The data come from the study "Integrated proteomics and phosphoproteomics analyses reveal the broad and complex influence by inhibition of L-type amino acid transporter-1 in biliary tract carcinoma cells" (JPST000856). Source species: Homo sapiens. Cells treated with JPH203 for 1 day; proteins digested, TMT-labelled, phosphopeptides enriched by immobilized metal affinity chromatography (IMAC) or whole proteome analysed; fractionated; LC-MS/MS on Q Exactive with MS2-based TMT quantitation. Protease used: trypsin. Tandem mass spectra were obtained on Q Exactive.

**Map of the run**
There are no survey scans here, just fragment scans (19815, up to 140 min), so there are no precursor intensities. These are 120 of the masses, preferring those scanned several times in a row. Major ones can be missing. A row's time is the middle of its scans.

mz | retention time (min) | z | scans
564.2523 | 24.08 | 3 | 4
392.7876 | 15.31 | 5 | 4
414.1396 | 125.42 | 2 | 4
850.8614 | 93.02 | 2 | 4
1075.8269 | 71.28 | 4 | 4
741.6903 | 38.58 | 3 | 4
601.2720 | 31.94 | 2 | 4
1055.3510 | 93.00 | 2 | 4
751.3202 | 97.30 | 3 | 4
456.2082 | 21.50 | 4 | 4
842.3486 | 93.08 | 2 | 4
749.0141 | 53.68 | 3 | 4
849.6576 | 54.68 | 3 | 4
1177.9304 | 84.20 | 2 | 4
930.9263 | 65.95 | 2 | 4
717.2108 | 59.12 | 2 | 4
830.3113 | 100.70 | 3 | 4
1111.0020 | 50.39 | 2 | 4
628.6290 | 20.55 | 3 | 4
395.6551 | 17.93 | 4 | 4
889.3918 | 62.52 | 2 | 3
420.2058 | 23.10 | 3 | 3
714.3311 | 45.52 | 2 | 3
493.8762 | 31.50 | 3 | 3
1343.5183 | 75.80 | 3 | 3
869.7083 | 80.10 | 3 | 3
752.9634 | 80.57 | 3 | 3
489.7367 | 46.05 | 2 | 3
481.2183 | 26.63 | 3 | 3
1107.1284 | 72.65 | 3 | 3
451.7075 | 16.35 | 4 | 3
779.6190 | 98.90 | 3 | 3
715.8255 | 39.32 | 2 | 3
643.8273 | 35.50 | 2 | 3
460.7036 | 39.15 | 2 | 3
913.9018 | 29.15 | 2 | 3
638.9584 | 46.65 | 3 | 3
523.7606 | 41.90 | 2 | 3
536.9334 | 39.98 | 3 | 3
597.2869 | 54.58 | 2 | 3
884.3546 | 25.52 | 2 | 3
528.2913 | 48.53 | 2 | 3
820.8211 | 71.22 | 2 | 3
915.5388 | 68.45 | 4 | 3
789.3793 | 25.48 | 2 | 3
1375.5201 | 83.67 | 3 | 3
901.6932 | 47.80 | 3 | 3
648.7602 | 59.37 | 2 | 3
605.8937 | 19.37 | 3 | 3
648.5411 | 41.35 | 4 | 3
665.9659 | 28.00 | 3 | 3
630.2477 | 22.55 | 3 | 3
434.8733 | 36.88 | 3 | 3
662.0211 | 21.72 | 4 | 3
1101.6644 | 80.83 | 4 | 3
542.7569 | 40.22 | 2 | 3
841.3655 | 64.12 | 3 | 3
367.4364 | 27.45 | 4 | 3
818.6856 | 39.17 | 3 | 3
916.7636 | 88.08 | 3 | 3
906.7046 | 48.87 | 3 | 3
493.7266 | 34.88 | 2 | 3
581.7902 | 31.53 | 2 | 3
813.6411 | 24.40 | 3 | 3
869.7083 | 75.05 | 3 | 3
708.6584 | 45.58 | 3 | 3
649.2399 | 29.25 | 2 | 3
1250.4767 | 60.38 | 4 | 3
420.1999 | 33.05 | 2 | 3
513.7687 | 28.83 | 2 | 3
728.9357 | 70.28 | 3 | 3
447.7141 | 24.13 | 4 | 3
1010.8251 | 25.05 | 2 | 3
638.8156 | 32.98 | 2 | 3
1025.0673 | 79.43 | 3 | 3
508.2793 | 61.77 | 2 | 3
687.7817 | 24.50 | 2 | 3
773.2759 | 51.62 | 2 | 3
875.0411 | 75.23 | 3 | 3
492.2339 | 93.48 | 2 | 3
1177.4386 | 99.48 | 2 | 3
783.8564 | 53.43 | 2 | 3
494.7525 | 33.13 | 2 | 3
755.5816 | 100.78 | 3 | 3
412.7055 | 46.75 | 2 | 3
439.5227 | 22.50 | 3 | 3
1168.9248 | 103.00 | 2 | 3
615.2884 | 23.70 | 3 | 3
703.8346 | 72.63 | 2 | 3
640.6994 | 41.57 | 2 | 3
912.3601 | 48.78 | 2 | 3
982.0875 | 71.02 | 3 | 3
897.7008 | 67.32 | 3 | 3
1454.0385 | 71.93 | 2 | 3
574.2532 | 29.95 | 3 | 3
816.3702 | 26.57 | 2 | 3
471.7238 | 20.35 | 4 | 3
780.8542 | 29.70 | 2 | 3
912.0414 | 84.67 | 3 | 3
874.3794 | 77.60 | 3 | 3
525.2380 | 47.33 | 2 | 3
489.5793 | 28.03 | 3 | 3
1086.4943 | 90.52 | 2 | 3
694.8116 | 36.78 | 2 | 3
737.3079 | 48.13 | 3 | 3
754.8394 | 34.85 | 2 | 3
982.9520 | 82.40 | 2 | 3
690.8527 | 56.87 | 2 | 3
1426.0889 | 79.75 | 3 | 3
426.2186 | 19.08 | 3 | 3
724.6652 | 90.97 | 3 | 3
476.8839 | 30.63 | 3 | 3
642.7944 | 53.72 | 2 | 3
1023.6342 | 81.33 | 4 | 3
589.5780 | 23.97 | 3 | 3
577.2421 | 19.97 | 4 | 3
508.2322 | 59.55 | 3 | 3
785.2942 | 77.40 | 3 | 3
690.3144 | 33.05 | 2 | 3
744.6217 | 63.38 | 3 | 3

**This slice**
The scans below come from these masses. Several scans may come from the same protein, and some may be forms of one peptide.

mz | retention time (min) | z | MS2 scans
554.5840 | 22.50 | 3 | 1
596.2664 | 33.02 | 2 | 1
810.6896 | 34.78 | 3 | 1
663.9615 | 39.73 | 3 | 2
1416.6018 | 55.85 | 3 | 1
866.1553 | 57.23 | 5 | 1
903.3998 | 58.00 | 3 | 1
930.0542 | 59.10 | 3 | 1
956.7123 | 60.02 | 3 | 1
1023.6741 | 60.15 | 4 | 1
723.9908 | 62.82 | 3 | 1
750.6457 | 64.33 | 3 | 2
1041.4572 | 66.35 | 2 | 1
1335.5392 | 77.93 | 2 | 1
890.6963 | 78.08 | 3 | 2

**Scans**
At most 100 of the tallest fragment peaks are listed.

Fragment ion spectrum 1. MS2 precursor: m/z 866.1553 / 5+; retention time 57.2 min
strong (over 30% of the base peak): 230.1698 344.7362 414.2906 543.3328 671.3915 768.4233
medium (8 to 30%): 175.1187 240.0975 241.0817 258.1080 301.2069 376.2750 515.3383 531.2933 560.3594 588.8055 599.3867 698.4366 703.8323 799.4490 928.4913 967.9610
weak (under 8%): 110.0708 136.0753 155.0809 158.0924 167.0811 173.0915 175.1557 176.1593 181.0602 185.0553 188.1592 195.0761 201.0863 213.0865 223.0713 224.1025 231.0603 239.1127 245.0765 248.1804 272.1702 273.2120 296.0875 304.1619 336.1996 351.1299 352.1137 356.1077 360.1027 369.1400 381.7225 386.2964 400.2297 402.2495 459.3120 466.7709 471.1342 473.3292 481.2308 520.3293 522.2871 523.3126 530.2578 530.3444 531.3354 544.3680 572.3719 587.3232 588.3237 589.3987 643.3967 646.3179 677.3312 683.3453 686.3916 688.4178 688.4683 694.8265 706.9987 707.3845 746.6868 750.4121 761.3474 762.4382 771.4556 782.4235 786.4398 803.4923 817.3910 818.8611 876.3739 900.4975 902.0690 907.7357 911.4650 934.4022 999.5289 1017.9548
Candidates:
  [TMT6plex]-ALEQQEAES[Phospho]DS[Phospho]S[Phospho]DTEEK[TMT6plex]DDDDDDEEDVGK[TMT6plex]R - toss-up
  [TMT6plex]-ALEQQEAES[Phospho]DS[Phospho]SDT[Phospho]EEK[TMT6plex]DDDDDDEEDVGK[TMT6plex]R - long shot
  [TMT6plex]-ALEQQEAES[Phospho]DSS[Phospho]DT[Phospho]EEK[TMT6plex]DDDDDDEEDVGK[TMT6plex]R - long shot
  [TMT6plex]-ALEQQEAESDS[Phospho]S[Phospho]DT[Phospho]EEK[TMT6plex]DDDDDDEEDVGK[TMT6plex]R - long shot
Same sequence; the site is what is uncertain.
From: Protein MAK16 homolog (MAK16, Q9BXY0)
Matched peaks, taking the likeliest candidate: 158.0924 [y(1)-NH3]; 173.0915 [int EA-CO]; 175.1187 [y(1)]; 201.0863 [int EA]; 230.1698 [whole tag]; 231.0603 [int DD]; 240.0975 [int EQ-H2O]; 245.0765 [int DE]; 258.1080 [int EQ]; 273.2120 [a(1)]; 301.2069 [b(1)]; 344.7362 [y(4)++]; 360.1027 [int DDE]; 386.2964 [a(2)]; 402.2495 [y(5)++]; 414.2906 [b(2)]; 466.7709 [y(6)++]; 515.3383 [a(3)]; 522.2871 [y(7)-H2O++]; 531.2933 [y(7)++]; 543.3328 [b(3)]; 572.3719 [y(3)-NH3]; 588.8055 [y(8)++]; 589.3987 [y(3)]; 643.3967 [a(4)]; 646.3179 [y(9)++]; 671.3915 [b(4)]; 688.4683 [y(4)]; 694.8265 [y(10)-H2O++]; 703.8323 [y(10)++]; 746.6868 [y(15)+++]; 761.3474 [y(11)++]; 771.4556 [a(5)]; 782.4235 [b(5)-NH3]; 799.4490 [b(5)]; 803.4923 [y(5)]; 818.8611 [y(12)++]; 876.3739 [y(13)++]; 900.4975 [a(6)]; 911.4650 [b(6)-NH3]; 928.4913 [b(6)]; 999.5289 [b(7)]

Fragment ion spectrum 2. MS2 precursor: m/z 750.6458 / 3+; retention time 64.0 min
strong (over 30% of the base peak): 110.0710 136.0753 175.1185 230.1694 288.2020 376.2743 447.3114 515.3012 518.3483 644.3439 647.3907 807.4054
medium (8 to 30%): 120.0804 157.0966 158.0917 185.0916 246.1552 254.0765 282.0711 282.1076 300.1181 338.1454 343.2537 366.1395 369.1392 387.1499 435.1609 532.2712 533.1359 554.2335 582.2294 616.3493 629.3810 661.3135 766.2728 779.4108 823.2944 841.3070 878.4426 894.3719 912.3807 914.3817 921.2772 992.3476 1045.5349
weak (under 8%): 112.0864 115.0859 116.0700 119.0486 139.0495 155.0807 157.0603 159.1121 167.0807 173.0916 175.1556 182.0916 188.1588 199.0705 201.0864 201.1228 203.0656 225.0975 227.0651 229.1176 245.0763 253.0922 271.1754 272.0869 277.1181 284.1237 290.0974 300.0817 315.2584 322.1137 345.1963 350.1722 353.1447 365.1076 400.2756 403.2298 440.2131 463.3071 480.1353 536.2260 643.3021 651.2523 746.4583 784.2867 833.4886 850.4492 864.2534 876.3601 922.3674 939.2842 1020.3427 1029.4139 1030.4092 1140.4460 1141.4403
Candidates:
  [Acetyl]-ADHS[Phospho]FSDGVPS[Phospho]DSVEAAK[TMT6plex] - very likely
From: Nucleosome assembly protein 1-like 4 (NAP1L4, Q99733)
Matched peaks: 110.0710 [imm H]; 120.0804 [imm F]; 201.0864 [a(2)]; 230.1694 [whole tag]; 338.1454 [a(3)]; 366.1395 [b(3)]; 376.2743 [y(1)]; 435.1609 [b(4)-H3PO4]; 447.3114 [y(2)]; 518.3483 [y(3)]; 533.1359 [b(4)]; 582.2294 [b(5)-H3PO4]; 629.3810 [y(4)-H2O]; 647.3907 [y(4)]; 746.4583 [y(5)]; 784.2867 [b(7)-H3PO4]; 833.4886 [y(6)]; 841.3070 [b(8)-H3PO4]; 864.2534 [b(7)-H2O]; 921.2772 [b(8)-H2O]; 939.2842 [b(8)]; 1020.3427 [b(9)-H2O]

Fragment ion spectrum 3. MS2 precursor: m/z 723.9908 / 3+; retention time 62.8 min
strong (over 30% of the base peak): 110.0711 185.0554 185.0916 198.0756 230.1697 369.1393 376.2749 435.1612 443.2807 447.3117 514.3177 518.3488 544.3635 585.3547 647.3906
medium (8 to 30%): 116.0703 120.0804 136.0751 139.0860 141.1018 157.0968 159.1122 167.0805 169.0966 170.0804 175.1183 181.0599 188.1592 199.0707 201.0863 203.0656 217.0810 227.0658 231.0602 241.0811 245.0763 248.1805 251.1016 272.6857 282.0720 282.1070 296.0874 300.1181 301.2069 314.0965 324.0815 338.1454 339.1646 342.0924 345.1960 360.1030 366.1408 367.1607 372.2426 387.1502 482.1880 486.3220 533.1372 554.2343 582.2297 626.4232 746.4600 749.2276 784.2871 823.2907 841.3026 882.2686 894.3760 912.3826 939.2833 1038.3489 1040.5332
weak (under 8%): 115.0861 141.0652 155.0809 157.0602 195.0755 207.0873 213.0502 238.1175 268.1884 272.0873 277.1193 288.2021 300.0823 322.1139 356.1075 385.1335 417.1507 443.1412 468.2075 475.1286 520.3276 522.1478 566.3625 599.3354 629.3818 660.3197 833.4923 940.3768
Compared with scan 2, the neutral mass is about 79.97 Da lighter. Recurring here: scan 2's b(4), b(8), y(1), y(2), y(3), y(4), y(5) and y(6).
Candidates:
  [Acetyl]-ADHS[Phospho]FSDGVPSDSVEAAK[TMT6plex] - near certain
From: Nucleosome assembly protein 1-like 4 (NAP1L4, Q99733)
Matched peaks: 110.0711 [imm H]; 120.0804 [imm F]; 201.0863 [a(2)]; 230.1697 [whole tag]; 282.1070 [int PSD-H2O]; 300.1181 [int PSD]; 338.1454 [a(3)]; 366.1408 [b(3)]; 376.2749 [y(1)]; 387.1502 [int PSDS]; 435.1612 [b(4)-H3PO4]; 447.3117 [y(2)]; 518.3488 [y(3)]; 533.1372 [b(4)]; 582.2297 [b(5)-H3PO4]; 629.3818 [y(4)-H2O]; 647.3906 [y(4)]; 746.4600 [y(5)]; 749.2276 [b(6)-H2O]; 784.2871 [b(7)-H3PO4]; 833.4923 [y(6)]; 841.3026 [b(8)-H3PO4]; 882.2686 [b(7)]; 939.2833 [b(8)]; 940.3768 [b(9)-H3PO4]; 1038.3489 [b(9)]

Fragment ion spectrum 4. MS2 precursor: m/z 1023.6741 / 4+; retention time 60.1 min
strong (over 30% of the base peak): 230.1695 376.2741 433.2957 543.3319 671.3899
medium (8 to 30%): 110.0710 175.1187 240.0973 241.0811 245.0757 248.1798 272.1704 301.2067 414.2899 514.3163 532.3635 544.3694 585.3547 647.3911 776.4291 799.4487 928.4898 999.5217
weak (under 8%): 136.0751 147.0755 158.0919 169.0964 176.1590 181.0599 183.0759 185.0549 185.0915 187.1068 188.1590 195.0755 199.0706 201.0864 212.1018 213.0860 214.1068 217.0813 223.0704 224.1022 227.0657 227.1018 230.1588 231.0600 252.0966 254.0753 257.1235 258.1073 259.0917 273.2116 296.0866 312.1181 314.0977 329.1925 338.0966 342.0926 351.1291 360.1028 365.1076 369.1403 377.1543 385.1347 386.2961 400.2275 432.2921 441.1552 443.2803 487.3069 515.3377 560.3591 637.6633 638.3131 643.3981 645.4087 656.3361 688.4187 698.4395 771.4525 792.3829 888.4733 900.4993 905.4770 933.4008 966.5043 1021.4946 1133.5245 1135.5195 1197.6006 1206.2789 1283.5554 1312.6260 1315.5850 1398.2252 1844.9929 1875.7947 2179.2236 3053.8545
Candidates:
  [TMT6plex]-ALEQQEAES[Phospho]DSS[Phospho]DTEEK[TMT6plex]DDDDDDEEDVGK[TMT6plex] via the M+1 peak - long shot
  [TMT6plex]-ALEQQEAES[Phospho]DS[Phospho]SDTEEK[TMT6plex]DDDDDDEEDVGK[TMT6plex] via the M+1 peak - long shot
  [TMT6plex]-ALEQQEAES[Phospho]DSSDT[Phospho]EEK[TMT6plex]DDDDDDEEDVGK[TMT6plex] via the M+1 peak - long shot
  [TMT6plex]-ALEQQEAESDS[Phospho]S[Phospho]DTEEK[TMT6plex]DDDDDDEEDVGK[TMT6plex] via the M+1 peak - long shot
Same sequence; the site is what is uncertain.
From: Protein MAK16 homolog (MAK16, Q9BXY0)
Matched peaks, taking the likeliest candidate: 183.0759 [int EA-H2O]; 199.0706 [int DT-H2O]; 201.0864 [int EA]; 217.0813 [int DT]; 227.0657 [int DE-H2O]; 230.1695 [whole tag]; 231.0600 [int DD]; 240.0973 [int EQ-H2O]; 241.0811 [int EE-H2O]; 245.0757 [int DE]; 257.1235 [int QQ]; 258.1073 [int EQ]; 259.0917 [int EE]; 273.2116 [a(1)]; 301.2067 [b(1)]; 342.0926 [int DDE-H2O]; 360.1028 [int DDE]; 376.2741 [y(1)]; 386.2961 [a(2)]; 414.2899 [b(2)]; 433.2957 [y(2)]; 487.3069 [int EK[TMT6plex]]; 515.3377 [a(3)]; 532.3635 [y(3)]; 543.3319 [b(3)]; 643.3981 [a(4)]; 647.3911 [y(4)]; 671.3899 [b(4)]; 771.4525 [a(5)]; 776.4291 [y(5)]; 799.4487 [b(5)]; 900.4993 [a(6)]; 905.4770 [y(6)]; 928.4898 [b(6)]; 999.5217 [b(7)]; 1135.5195 [y(8)]; 1197.6006 [b(9)-H3PO4]; 1312.6260 [b(10)-H3PO4]

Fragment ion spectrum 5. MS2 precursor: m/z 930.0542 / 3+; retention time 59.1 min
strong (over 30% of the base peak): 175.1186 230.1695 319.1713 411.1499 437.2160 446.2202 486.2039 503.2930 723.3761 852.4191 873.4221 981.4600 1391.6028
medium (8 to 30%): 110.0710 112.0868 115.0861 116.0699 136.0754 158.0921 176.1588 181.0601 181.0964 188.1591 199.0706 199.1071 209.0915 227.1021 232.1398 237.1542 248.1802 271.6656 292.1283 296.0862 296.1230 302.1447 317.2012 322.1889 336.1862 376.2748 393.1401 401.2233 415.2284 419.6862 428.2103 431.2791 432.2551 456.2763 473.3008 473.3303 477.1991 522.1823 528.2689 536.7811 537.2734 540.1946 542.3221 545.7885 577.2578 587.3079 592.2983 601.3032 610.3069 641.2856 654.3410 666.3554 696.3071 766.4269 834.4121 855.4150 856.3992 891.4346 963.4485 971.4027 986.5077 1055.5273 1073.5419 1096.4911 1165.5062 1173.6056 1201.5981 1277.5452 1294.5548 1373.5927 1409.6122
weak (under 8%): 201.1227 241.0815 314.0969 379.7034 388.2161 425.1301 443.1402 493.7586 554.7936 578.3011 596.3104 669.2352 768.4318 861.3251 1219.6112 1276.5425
Candidates:
  [TMT6plex]-SRS[Phospho]ESDLSQPES[Phospho]DEEGYALSGR - near certain
From: Probable E3 ubiquitin-protein ligase HERC1 (HERC1, Q15751)
Matched peaks: 112.0868 [imm R-NH3]; 136.0754 [imm Y]; 158.0921 [y(1)-NH3]; 175.1186 [y(1)]; 199.1071 [int PE-CO]; 201.1227 [int LS]; 209.0915 [int PE-H2O]; 227.1021 [int PE]; 230.1695 [whole tag]; 232.1398 [y(2)]; 237.1542 [b(2)++]; 271.6656 [b(3)-H3PO4++]; 292.1283 [int GYA]; 302.1447 [y(3)-NH3]; 317.2012 [b(1)]; 319.1713 [y(3)]; 336.1862 [b(4)-H3PO4++]; 379.7034 [b(5)-H3PO4++]; 415.2284 [y(4)-NH3]; 419.6862 [b(5)-H2O++]; 432.2551 [y(4)]; 437.2160 [b(6)-H3PO4++]; 456.2763 [b(2)-NH3]; 473.3008 [b(2)]; 477.1991 [b(6)-H2O++]; 486.2039 [b(6)++]; 493.7586 [b(7)-H3PO4++]; 503.2930 [y(5)]; 537.2734 [b(8)-H3PO4++]; 542.3221 [b(3)-H3PO4]; 577.2578 [b(8)-H2O++]; 601.3032 [b(9)-H3PO4++]; 641.2856 [b(9)-H2O++]; 666.3554 [y(6)]; 696.3071 [y(13)-H3PO4++]; 723.3761 [y(7)]; 834.4121 [y(8)-H2O]; 852.4191 [y(8)]; 873.4221 [b(6)-H3PO4]; 963.4485 [y(9)-H2O]; 971.4027 [b(6)]; 981.4600 [y(9)]; 986.5077 [b(7)-H3PO4]; 1073.5419 [b(8)-H3PO4]; 1096.4911 [y(10)]; 1165.5062 [y(11)-H3PO4]; 1201.5981 [b(9)-H3PO4]; 1294.5548 [y(12)-H3PO4]; 1391.6028 [y(13)-H3PO4]

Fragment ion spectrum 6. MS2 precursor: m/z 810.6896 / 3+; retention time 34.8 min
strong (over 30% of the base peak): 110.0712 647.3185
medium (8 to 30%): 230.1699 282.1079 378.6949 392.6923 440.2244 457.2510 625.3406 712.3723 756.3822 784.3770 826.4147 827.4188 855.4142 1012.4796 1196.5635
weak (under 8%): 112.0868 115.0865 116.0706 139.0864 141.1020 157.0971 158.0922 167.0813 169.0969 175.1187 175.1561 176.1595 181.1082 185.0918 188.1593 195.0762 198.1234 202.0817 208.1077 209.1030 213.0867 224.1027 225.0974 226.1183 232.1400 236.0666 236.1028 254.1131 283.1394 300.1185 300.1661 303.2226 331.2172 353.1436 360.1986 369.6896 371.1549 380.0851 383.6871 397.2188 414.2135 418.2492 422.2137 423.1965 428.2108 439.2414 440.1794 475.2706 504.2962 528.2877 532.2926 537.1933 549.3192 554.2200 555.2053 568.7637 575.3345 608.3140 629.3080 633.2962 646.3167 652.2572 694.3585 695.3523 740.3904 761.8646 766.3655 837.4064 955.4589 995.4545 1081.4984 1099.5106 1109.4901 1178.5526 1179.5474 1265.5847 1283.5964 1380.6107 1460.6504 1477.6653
Candidates:
  [TMT6plex]-TSGGDHAPDS[Phospho]PSGENSPAPQGR - near certain
From: Structure-specific endonuclease subunit MUS81 (MUS81, Q96NY9)
Matched peaks: 110.0712 [imm H]; 112.0868 [imm R-NH3]; 141.1020 [int AP-CO]; 157.0971 [int PS-CO]; 158.0922 [y(1)-NH3]; 167.0813 [int PS-H2O]; 169.0969 [int AP]; 175.1187 [y(1)]; 181.1082 [int HA-CO]; 185.0918 [int PS]; 198.1234 [int PQ-CO]; 202.0817 [int NS]; 209.1030 [int HA]; 213.0867 [int PD]; 226.1183 [int PQ]; 230.1699 [whole tag]; 232.1400 [y(2)]; 283.1394 [int PQG]; 303.2226 [a(1)]; 331.2172 [b(1)]; 360.1986 [y(3)]; 371.1549 [int PSGE]; 380.0851 [int PDS[Phospho]]; 383.6871 [b(6)-H2O++]; 392.6923 [b(6)++]; 418.2492 [b(2)]; 428.2108 [b(7)++]; 439.2414 [y(4)-H2O]; 440.2244 [y(4)-NH3]; 457.2510 [y(4)]; 475.2706 [b(3)]; 504.2962 [a(4)]; 528.2877 [y(5)]; 532.2926 [b(4)]; 568.7637 [b(10)-H3PO4++]; 608.3140 [y(6)-NH3]; 625.3406 [y(6)]; 629.3080 [b(5)-H2O]; 633.2962 [y(13)-H3PO4++]; 647.3185 [b(5)]; 694.3585 [y(7)-H2O]; 695.3523 [y(7)-NH3]; 712.3723 [y(7)]; 756.3822 [a(6)]; 766.3655 [b(6)-H2O]; 784.3770 [b(6)]; 826.4147 [y(8)]; 827.4188 [a(7)]; 837.4064 [b(7)-H2O]; 855.4142 [b(7)]; 955.4589 [y(9)]; 995.4545 [y(10)-NH3]; 1012.4796 [y(10)]; 1081.4984 [y(11)-H2O]; 1099.5106 [y(11)]; 1178.5526 [y(12)-H2O]; 1179.5474 [y(12)-NH3]; 1196.5635 [y(12)]; 1265.5847 [y(13)-H3PO4]; 1380.6107 [y(14)-H3PO4]; 1477.6653 [y(15)-H3PO4]

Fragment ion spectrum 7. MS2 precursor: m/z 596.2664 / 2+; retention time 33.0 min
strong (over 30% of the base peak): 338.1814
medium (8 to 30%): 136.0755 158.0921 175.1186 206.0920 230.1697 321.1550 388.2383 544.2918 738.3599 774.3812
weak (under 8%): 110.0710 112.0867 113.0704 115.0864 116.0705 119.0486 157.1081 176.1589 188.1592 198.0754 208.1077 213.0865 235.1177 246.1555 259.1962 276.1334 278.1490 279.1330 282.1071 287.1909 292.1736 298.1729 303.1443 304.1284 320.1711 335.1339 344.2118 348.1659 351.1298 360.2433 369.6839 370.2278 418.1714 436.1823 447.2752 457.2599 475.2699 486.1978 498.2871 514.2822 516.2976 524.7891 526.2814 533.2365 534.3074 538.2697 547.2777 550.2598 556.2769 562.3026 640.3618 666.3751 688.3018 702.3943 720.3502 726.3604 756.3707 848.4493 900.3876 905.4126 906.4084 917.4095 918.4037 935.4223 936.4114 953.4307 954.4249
Candidates:
  [TMT6plex]-GTSS[Phospho]PDYR - near certain
From: TBC1 domain family member 9B (TBC1D9B, Q66K14)
Matched peaks: 112.0867 [imm R-NH3]; 136.0755 [imm Y]; 157.1081 [y(1)-H2O]; 158.0921 [y(1)-NH3]; 175.1186 [y(1)]; 213.0865 [int PD]; 230.1697 [whole tag]; 259.1962 [a(1)]; 287.1909 [b(1)]; 320.1711 [y(2)-H2O]; 321.1550 [y(2)-NH3]; 338.1814 [y(2)]; 360.2433 [a(2)]; 370.2278 [b(2)-H2O]; 388.2383 [b(2)]; 436.1823 [y(3)-NH3]; 447.2752 [a(3)]; 457.2599 [b(3)-H2O]; 475.2699 [b(3)]; 533.2365 [y(4)-NH3]; 544.2918 [b(4)-H3PO4]; 547.2777 [prec-H3PO4++]; 550.2598 [y(4)]; 756.3707 [b(6)-H3PO4]

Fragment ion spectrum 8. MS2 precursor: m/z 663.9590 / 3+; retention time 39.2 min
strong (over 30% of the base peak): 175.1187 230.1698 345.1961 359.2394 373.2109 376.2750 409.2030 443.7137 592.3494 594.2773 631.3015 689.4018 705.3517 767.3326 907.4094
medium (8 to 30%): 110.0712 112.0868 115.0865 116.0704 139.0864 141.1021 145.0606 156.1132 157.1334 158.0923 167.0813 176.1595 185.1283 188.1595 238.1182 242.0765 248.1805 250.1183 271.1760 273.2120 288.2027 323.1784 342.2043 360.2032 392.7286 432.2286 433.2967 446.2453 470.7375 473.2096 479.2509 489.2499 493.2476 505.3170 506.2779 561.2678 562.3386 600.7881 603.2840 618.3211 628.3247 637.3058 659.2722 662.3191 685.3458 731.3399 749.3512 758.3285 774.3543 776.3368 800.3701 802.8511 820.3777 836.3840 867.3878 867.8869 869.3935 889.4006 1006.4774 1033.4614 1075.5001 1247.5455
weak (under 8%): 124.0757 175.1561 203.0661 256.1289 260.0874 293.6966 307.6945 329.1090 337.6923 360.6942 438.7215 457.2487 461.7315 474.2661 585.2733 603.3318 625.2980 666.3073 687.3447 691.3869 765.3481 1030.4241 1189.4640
Candidates:
  [TMT6plex]-DSGRGDS[Phospho]VSDSGSDALR - near certain
From: Programmed cell death protein 4 (PDCD4, Q53EL6)
Matched peaks: 112.0868 [imm R-NH3]; 145.0606 [int SG]; 157.1334 [int AL-CO]; 158.0923 [y(1)-NH3]; 175.1187 [y(1)]; 185.1283 [int AL]; 203.0661 [int SD]; 230.1698 [whole tag]; 242.0765 [int DSG-H2O]; 260.0874 [int DSG]; 271.1760 [y(2)-NH3]; 288.2027 [y(2)]; 323.1784 [b(4)++]; 345.1961 [b(1)]; 359.2394 [y(3)]; 409.2030 [b(6)++]; 432.2286 [b(2)]; 443.7137 [b(7)-H3PO4++]; 474.2661 [y(4)]; 489.2499 [b(3)]; 493.2476 [b(8)-H3PO4++]; 594.2773 [b(10)-H3PO4++]; 618.3211 [y(6)]; 628.3247 [b(4)-NH3]; 631.3015 [prec-H3PO4+++]; 666.3073 [b(12)-H3PO4++]; 685.3458 [b(5)-NH3]; 687.3447 [y(7)-H2O]; 705.3517 [y(7)]; 767.3326 [b(14)-H3PO4++]; 774.3543 [y(16)-H3PO4++]; 800.3701 [b(6)-NH3]; 802.8511 [b(15)-H3PO4++]; 820.3777 [y(8)]; 889.4006 [y(9)-H2O]; 907.4094 [y(9)]; 1006.4774 [y(10)]; 1075.5001 [y(11)-H3PO4]; 1247.5455 [y(13)-H3PO4]

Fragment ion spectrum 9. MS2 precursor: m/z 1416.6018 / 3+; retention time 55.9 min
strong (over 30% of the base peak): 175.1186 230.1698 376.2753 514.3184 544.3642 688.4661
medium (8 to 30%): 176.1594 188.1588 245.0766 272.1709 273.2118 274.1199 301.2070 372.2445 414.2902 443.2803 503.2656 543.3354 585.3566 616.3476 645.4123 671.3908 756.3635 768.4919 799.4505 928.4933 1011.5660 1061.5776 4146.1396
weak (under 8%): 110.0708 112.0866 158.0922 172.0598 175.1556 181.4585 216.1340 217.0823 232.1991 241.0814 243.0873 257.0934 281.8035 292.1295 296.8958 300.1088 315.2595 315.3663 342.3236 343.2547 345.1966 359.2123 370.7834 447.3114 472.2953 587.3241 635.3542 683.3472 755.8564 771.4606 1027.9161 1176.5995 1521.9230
Candidates:
  [TMT6plex]-ALEQQEAES[Phospho]DS[Phospho]SDTEEK[TMT6plex]DDDDDDEEDVGK[TMT6plex]R via the M+1 peak - long shot
  [TMT6plex]-ALEQQEAES[Phospho]DSS[Phospho]DTEEK[TMT6plex]DDDDDDEEDVGK[TMT6plex]R via the M+1 peak - long shot
  [TMT6plex]-ALEQQEAESDS[Phospho]S[Phospho]DTEEK[TMT6plex]DDDDDDEEDVGK[TMT6plex]R via the M+1 peak - long shot
  [TMT6plex]-ALEQQEAES[Phospho]DSSDT[Phospho]EEK[TMT6plex]DDDDDDEEDVGK[TMT6plex]R via the M+1 peak - long shot
Same sequence; the site is what is uncertain.
From: Protein MAK16 homolog (MAK16, Q9BXY0), if the peptide is right
Matched peaks, taking the likeliest candidate: 112.0866 [imm R-NH3]; 158.0922 [y(1)-NH3]; 175.1186 [y(1)]; 230.1698 [whole tag]; 273.2118 [a(1)]; 301.2070 [b(1)]; 414.2902 [b(2)]; 543.3354 [b(3)]; 616.3476 [int EEK[TMT6plex]]; 671.3908 [b(4)]; 688.4661 [y(4)]; 771.4606 [a(5)]; 799.4505 [b(5)]; 928.4933 [b(6)]; 1061.5776 [y(7)]; 1176.5995 [y(8)]

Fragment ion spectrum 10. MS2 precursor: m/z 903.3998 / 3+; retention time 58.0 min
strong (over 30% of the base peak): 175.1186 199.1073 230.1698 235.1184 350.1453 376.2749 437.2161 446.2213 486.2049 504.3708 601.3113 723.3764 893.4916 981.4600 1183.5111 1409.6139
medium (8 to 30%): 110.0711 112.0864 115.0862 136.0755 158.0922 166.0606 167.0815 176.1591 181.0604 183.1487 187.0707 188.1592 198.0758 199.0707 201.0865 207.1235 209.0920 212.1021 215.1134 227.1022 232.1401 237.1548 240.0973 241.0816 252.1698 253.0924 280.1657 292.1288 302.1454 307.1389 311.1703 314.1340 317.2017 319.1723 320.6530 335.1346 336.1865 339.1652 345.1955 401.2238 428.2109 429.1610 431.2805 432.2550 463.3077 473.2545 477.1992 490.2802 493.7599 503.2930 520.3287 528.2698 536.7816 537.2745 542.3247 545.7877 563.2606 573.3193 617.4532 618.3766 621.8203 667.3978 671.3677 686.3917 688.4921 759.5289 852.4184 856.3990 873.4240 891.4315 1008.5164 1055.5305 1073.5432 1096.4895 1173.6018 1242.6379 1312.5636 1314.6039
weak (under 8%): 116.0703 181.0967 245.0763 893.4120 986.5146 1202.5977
Compared with scan 5, the neutral mass is about 79.96 Da lighter. Shared peaks include that scan's y(2), y(3), y(4), y(5), y(7), y(8), y(9) and y(10).
Candidates:
  [TMT6plex]-SRS[Phospho]ESDLSQPESDEEGYALSGR - very likely
  [TMT6plex]-SRSES[Phospho]DLSQPESDEEGYALSGR - long shot
Same sequence; the site is what is uncertain.
From: Probable E3 ubiquitin-protein ligase HERC1 (HERC1, Q15751)
Matched peaks, taking the likeliest candidate: 112.0864 [imm R-NH3]; 136.0755 [imm Y]; 158.0922 [y(1)-NH3]; 175.1186 [y(1)]; 215.1134 [y(2)-NH3]; 230.1698 [whole tag]; 232.1401 [y(2)]; 237.1548 [b(2)++]; 292.1288 [int GYA]; 302.1454 [y(3)-NH3]; 314.1340 [int PES]; 317.2017 [b(1)]; 319.1723 [y(3)]; 320.6530 [b(3)++]; 336.1865 [b(4)-H3PO4++]; 429.1610 [int PESD]; 432.2550 [y(4)]; 437.2161 [b(6)-H3PO4++]; 477.1992 [b(6)-H2O++]; 486.2049 [b(6)++]; 493.7599 [b(7)-H3PO4++]; 503.2930 [y(5)]; 537.2745 [b(8)-H3PO4++]; 542.3247 [b(3)-H3PO4]; 671.3677 [b(4)-H3PO4]; 723.3764 [y(7)]; 852.4184 [y(8)]; 873.4240 [b(6)-H3PO4]; 981.4600 [y(9)]; 986.5146 [b(7)-H3PO4]; 1073.5432 [b(8)-H3PO4]; 1096.4895 [y(10)]; 1183.5111 [y(11)]; 1312.5636 [y(12)]; 1409.6139 [y(13)]

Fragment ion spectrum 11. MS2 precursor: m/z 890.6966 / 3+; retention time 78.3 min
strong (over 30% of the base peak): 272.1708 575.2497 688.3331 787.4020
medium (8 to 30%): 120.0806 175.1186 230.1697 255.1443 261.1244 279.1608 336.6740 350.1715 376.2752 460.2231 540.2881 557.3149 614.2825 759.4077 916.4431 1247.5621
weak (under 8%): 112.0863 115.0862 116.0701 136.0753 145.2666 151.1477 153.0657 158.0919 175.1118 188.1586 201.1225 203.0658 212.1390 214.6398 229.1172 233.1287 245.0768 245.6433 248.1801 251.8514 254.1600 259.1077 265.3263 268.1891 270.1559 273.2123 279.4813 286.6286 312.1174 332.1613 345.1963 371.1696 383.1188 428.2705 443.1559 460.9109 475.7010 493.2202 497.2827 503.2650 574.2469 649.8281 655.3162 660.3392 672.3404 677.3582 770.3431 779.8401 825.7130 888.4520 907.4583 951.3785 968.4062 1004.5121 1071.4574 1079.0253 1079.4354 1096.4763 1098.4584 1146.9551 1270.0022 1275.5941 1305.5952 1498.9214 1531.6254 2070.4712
Candidates:
  [TMT6plex]-DDDLVEFS[Phospho]DLES[Phospho]EDDERPR - near certain
From: Chromodomain-helicase-DNA-binding protein 8 (CHD8, Q9HCK8)
Matched peaks: 112.0863 [imm R-NH3]; 120.0806 [imm F]; 158.0919 [y(1)-NH3]; 175.1186 [y(1)]; 201.1225 [int DL-CO]; 214.6398 [y(3)++]; 229.1172 [int DL]; 230.1697 [whole tag]; 245.0768 [int ED]; 254.1600 [y(2)-H2O]; 255.1443 [y(2)-NH3]; 270.1559 [y(4)-H2O++]; 272.1708 [y(2)]; 279.1608 [y(4)++]; 336.6740 [y(5)++]; 345.1963 [b(1)]; 428.2705 [y(3)]; 460.2231 [b(2)]; 493.2202 [y(8)-H3PO4++]; 540.2881 [y(4)-NH3]; 557.3149 [y(4)]; 575.2497 [b(3)]; 614.2825 [y(10)-H3PO4++]; 655.3162 [y(5)-NH3]; 660.3392 [a(4)]; 672.3404 [y(5)]; 688.3331 [b(4)]; 759.4077 [a(5)]; 770.3431 [y(6)-NH3]; 787.4020 [b(5)]; 888.4520 [a(6)]; 916.4431 [b(6)]; 1247.5621 [b(9)-H3PO4]

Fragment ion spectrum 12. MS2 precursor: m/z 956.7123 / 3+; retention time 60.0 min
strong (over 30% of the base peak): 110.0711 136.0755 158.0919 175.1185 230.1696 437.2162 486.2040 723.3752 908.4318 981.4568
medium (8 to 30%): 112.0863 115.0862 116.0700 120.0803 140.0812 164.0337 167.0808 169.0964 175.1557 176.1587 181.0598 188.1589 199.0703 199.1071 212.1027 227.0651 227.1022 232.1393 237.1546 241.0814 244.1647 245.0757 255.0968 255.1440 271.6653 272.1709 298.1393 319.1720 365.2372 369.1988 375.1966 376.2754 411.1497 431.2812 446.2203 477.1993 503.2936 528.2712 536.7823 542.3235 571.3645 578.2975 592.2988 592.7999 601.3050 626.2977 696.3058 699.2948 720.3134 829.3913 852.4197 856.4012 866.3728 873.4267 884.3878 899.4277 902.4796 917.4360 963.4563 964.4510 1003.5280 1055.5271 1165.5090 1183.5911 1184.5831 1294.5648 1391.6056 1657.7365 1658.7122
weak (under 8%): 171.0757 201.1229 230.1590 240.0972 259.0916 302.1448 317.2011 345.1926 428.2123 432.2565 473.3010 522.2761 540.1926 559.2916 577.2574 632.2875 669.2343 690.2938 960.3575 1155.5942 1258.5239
Relative to scan 5, the neutral mass is about 79.97 Da heavier. Recurring here: that scan's y(1), y(2), y(3), y(4), y(5), y(7), y(8) and y(9).
Candidates:
  [TMT6plex]-SRS[Phospho]ESDLS[Phospho]QPES[Phospho]DEEGYALSGR - likely
  [TMT6plex]-SRSES[Phospho]DLS[Phospho]QPES[Phospho]DEEGYALSGR - long shot
Same sequence; the site is what is uncertain.
From: Probable E3 ubiquitin-protein ligase HERC1 (HERC1, Q15751)
Matched peaks, taking the likeliest candidate: 112.0863 [imm R-NH3]; 136.0755 [imm Y]; 158.0919 [y(1)-NH3]; 175.1185 [y(1)]; 230.1696 [whole tag]; 232.1393 [y(2)]; 237.1546 [b(2)++]; 271.6653 [b(3)-H3PO4++]; 302.1448 [y(3)-NH3]; 317.2011 [b(1)]; 319.1720 [y(3)]; 432.2565 [y(4)]; 437.2162 [b(6)-H3PO4++]; 473.3010 [b(2)]; 477.1993 [b(6)-H2O++]; 486.2040 [b(6)++]; 503.2936 [y(5)]; 542.3235 [b(3)-H3PO4]; 577.2574 [b(8)-H3PO4++]; 696.3058 [y(13)-H3PO4++]; 723.3752 [y(7)]; 852.4197 [y(8)]; 873.4267 [b(6)-H3PO4]; 963.4563 [y(9)-H2O]; 964.4510 [y(9)-H2O isotope]; 981.4568 [y(9)]; 1165.5090 [y(11)-H3PO4]; 1391.6056 [y(13)-H3PO4]

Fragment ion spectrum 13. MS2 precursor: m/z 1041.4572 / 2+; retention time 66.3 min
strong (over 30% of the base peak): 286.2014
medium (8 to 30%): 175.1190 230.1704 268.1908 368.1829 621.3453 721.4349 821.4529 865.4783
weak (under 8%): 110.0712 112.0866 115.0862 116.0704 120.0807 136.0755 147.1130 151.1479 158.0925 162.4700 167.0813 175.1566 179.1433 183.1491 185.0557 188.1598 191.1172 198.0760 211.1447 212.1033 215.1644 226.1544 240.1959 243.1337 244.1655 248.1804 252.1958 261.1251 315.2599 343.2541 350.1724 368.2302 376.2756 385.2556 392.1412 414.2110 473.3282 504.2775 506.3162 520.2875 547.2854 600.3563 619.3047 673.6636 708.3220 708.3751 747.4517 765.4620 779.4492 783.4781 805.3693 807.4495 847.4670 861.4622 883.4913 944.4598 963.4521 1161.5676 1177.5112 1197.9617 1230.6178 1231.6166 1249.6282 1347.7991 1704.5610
Candidates:
  [TMT6plex]-LYDSVS[Phospho]STDGEDSLER - toss-up
  [TMT6plex]-LYDSVSS[Phospho]TDGEDSLER - long shot
  [TMT6plex]-LYDSVSST[Phospho]DGEDSLER - long shot
Same sequence; the site is what is uncertain.
From: Neurabin-1 (PPP1R9A, Q9ULJ8)
Matched peaks, taking the likeliest candidate: 112.0866 [imm R-NH3]; 136.0755 [imm Y]; 158.0925 [y(1)-NH3]; 175.1190 [y(1)]; 230.1704 [whole tag]; 315.2599 [a(1)]; 343.2541 [b(1)]; 504.2775 [y(4)]; 506.3162 [b(2)]; 619.3047 [y(5)]; 621.3453 [b(3)]; 708.3751 [b(4)]; 779.4492 [a(5)]; 805.3693 [y(7)]; 807.4495 [b(5)]

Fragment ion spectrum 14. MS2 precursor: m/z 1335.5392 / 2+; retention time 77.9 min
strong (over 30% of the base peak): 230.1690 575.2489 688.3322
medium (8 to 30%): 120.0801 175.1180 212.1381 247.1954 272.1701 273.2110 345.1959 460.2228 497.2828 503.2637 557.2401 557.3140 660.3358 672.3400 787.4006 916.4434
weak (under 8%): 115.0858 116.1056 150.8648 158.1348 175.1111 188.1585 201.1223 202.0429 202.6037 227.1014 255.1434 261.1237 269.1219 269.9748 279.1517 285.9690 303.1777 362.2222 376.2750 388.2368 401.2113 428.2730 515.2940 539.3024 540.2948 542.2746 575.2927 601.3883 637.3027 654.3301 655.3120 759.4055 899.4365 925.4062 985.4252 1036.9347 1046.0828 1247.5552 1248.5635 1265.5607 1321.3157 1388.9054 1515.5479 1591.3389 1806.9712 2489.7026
The same neutral mass as scan 11, at another charge and at about the same time. Shared peaks include scan 11's b(4), b(5), b(6), y(1), y(2), y(3), y(4) and y(5).
Candidates:
  [TMT6plex]-DDDLVEFS[Phospho]DLES[Phospho]EDDERPR - near certain
From: Chromodomain-helicase-DNA-binding protein 8 (CHD8, Q9HCK8)
Matched peaks: 120.0801 [imm F]; 175.1180 [y(1)]; 230.1690 [whole tag]; 255.1434 [y(2)-NH3]; 272.1701 [y(2)]; 345.1959 [b(1)]; 428.2730 [y(3)]; 460.2228 [b(2)]; 539.3024 [y(4)-H2O]; 557.2401 [b(3)-H2O]; 557.3140 [y(4)]; 575.2489 [b(3)]; 654.3301 [y(5)-H2O]; 655.3120 [y(5)-NH3]; 660.3358 [a(4)]; 672.3400 [y(5)]; 688.3322 [b(4)]; 759.4055 [a(5)]; 787.4006 [b(5)]; 916.4434 [b(6)]; 985.4252 [y(8)-H3PO4]; 1247.5552 [b(9)-H3PO4]; 1248.5635 [b(9)-H3PO4 isotope]

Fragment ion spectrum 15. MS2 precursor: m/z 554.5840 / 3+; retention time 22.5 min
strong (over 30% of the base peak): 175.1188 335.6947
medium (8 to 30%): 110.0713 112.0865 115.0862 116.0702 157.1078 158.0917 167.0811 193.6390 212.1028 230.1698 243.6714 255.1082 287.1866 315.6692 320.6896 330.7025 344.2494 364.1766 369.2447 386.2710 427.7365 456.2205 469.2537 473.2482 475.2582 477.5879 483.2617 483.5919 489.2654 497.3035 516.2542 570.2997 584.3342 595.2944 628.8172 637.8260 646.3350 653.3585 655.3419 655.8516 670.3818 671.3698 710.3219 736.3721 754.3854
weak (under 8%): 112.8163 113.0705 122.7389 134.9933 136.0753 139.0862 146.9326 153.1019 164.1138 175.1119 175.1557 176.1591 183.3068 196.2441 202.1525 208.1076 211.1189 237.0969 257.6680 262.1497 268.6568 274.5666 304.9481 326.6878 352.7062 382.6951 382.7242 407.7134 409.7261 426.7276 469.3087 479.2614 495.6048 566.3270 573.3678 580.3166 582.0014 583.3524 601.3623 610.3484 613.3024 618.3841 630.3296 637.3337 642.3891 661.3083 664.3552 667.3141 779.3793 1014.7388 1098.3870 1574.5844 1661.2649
Candidates:
  [TMT6plex]-RQSS[Phospho]PS[Phospho]PSRDR - very likely
From: SH2 domain-containing adapter protein B (SHB, Q15464)
Matched peaks: 112.0865 [imm R-NH3]; 157.1078 [y(1)-H2O]; 158.0917 [y(1)-NH3]; 175.1188 [y(1)]; 193.6390 [b(1)++]; 230.1698 [whole tag]; 257.6680 [b(2)++]; 315.6692 [y(5)++]; 335.6947 [b(4)-H3PO4++]; 386.2710 [b(1)]; 456.2205 [int PSRD]; 497.3035 [b(2)-NH3]; 516.2542 [y(4)-NH3]; 573.3678 [a(3)]; 583.3524 [b(3)-H2O]; 584.3342 [b(3)-NH3]; 601.3623 [b(3)]; 613.3024 [y(5)-NH3]; 630.3296 [y(5)]; 670.3818 [b(4)-H3PO4]

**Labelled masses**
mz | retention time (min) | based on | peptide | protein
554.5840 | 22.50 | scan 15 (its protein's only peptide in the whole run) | [TMT6plex]-RQSS[Phospho]PS[Phospho]PSRDR | SHB (rests on one peptide)
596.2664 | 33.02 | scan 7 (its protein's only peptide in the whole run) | [TMT6plex]-GTSS[Phospho]PDYR | TBC1D9B (rests on one peptide)
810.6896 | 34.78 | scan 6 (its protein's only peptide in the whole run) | [TMT6plex]-TSGGDHAPDS[Phospho]PSGENSPAPQGR | MUS81 (rests on one peptide)
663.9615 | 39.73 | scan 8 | [TMT6plex]-DSGRGDS[Phospho]VSDSGSDALR | PDCD4
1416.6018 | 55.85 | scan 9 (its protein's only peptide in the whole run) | [TMT6plex]-ALEQQEAES[Phospho]DS[Phospho]SDTEEK[TMT6plex]DDDDDDEEDVGK[TMT6plex]R via the M+1 peak (only a guess) | MAK16, if the peptide is right (rests on one peptide)
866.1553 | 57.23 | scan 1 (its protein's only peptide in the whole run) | [TMT6plex]-ALEQQEAES[Phospho]DS[Phospho]S[Phospho]DTEEK[TMT6plex]DDDDDDEEDVGK[TMT6plex]R (site uncertain) | MAK16 (rests on one peptide)
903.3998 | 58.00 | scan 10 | [TMT6plex]-SRS[Phospho]ESDLSQPESDEEGYALSGR (site uncertain) | HERC1
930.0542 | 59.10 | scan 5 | [TMT6plex]-SRS[Phospho]ESDLSQPES[Phospho]DEEGYALSGR | HERC1
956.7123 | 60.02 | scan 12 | [TMT6plex]-SRS[Phospho]ESDLS[Phospho]QPES[Phospho]DEEGYALSGR (site uncertain) | HERC1
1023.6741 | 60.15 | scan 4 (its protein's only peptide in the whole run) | [TMT6plex]-ALEQQEAES[Phospho]DSS[Phospho]DTEEK[TMT6plex]DDDDDDEEDVGK[TMT6plex] via the M+1 peak (site uncertain) | MAK16 (rests on one peptide)
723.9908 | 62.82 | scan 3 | [Acetyl]-ADHS[Phospho]FSDGVPSDSVEAAK[TMT6plex] | NAP1L4
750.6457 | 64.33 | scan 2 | [Acetyl]-ADHS[Phospho]FSDGVPS[Phospho]DSVEAAK[TMT6plex] | NAP1L4
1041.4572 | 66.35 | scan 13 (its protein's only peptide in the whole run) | [TMT6plex]-LYDSVS[Phospho]STDGEDSLER (site uncertain) | PPP1R9A (rests on one peptide)
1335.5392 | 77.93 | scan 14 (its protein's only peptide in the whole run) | [TMT6plex]-DDDLVEFS[Phospho]DLES[Phospho]EDDERPR | CHD8 (rests on one peptide)
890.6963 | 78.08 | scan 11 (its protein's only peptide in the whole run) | [TMT6plex]-DDDLVEFS[Phospho]DLES[Phospho]EDDERPR | CHD8 (rests on one peptide)

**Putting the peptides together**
- Scans 1 and 4: 2 peptides of Protein MAK16 homolog (MAK16, Q9BXY0). These scans cover residues 189-218 of its 300 residues. Scan 9 may belong here too.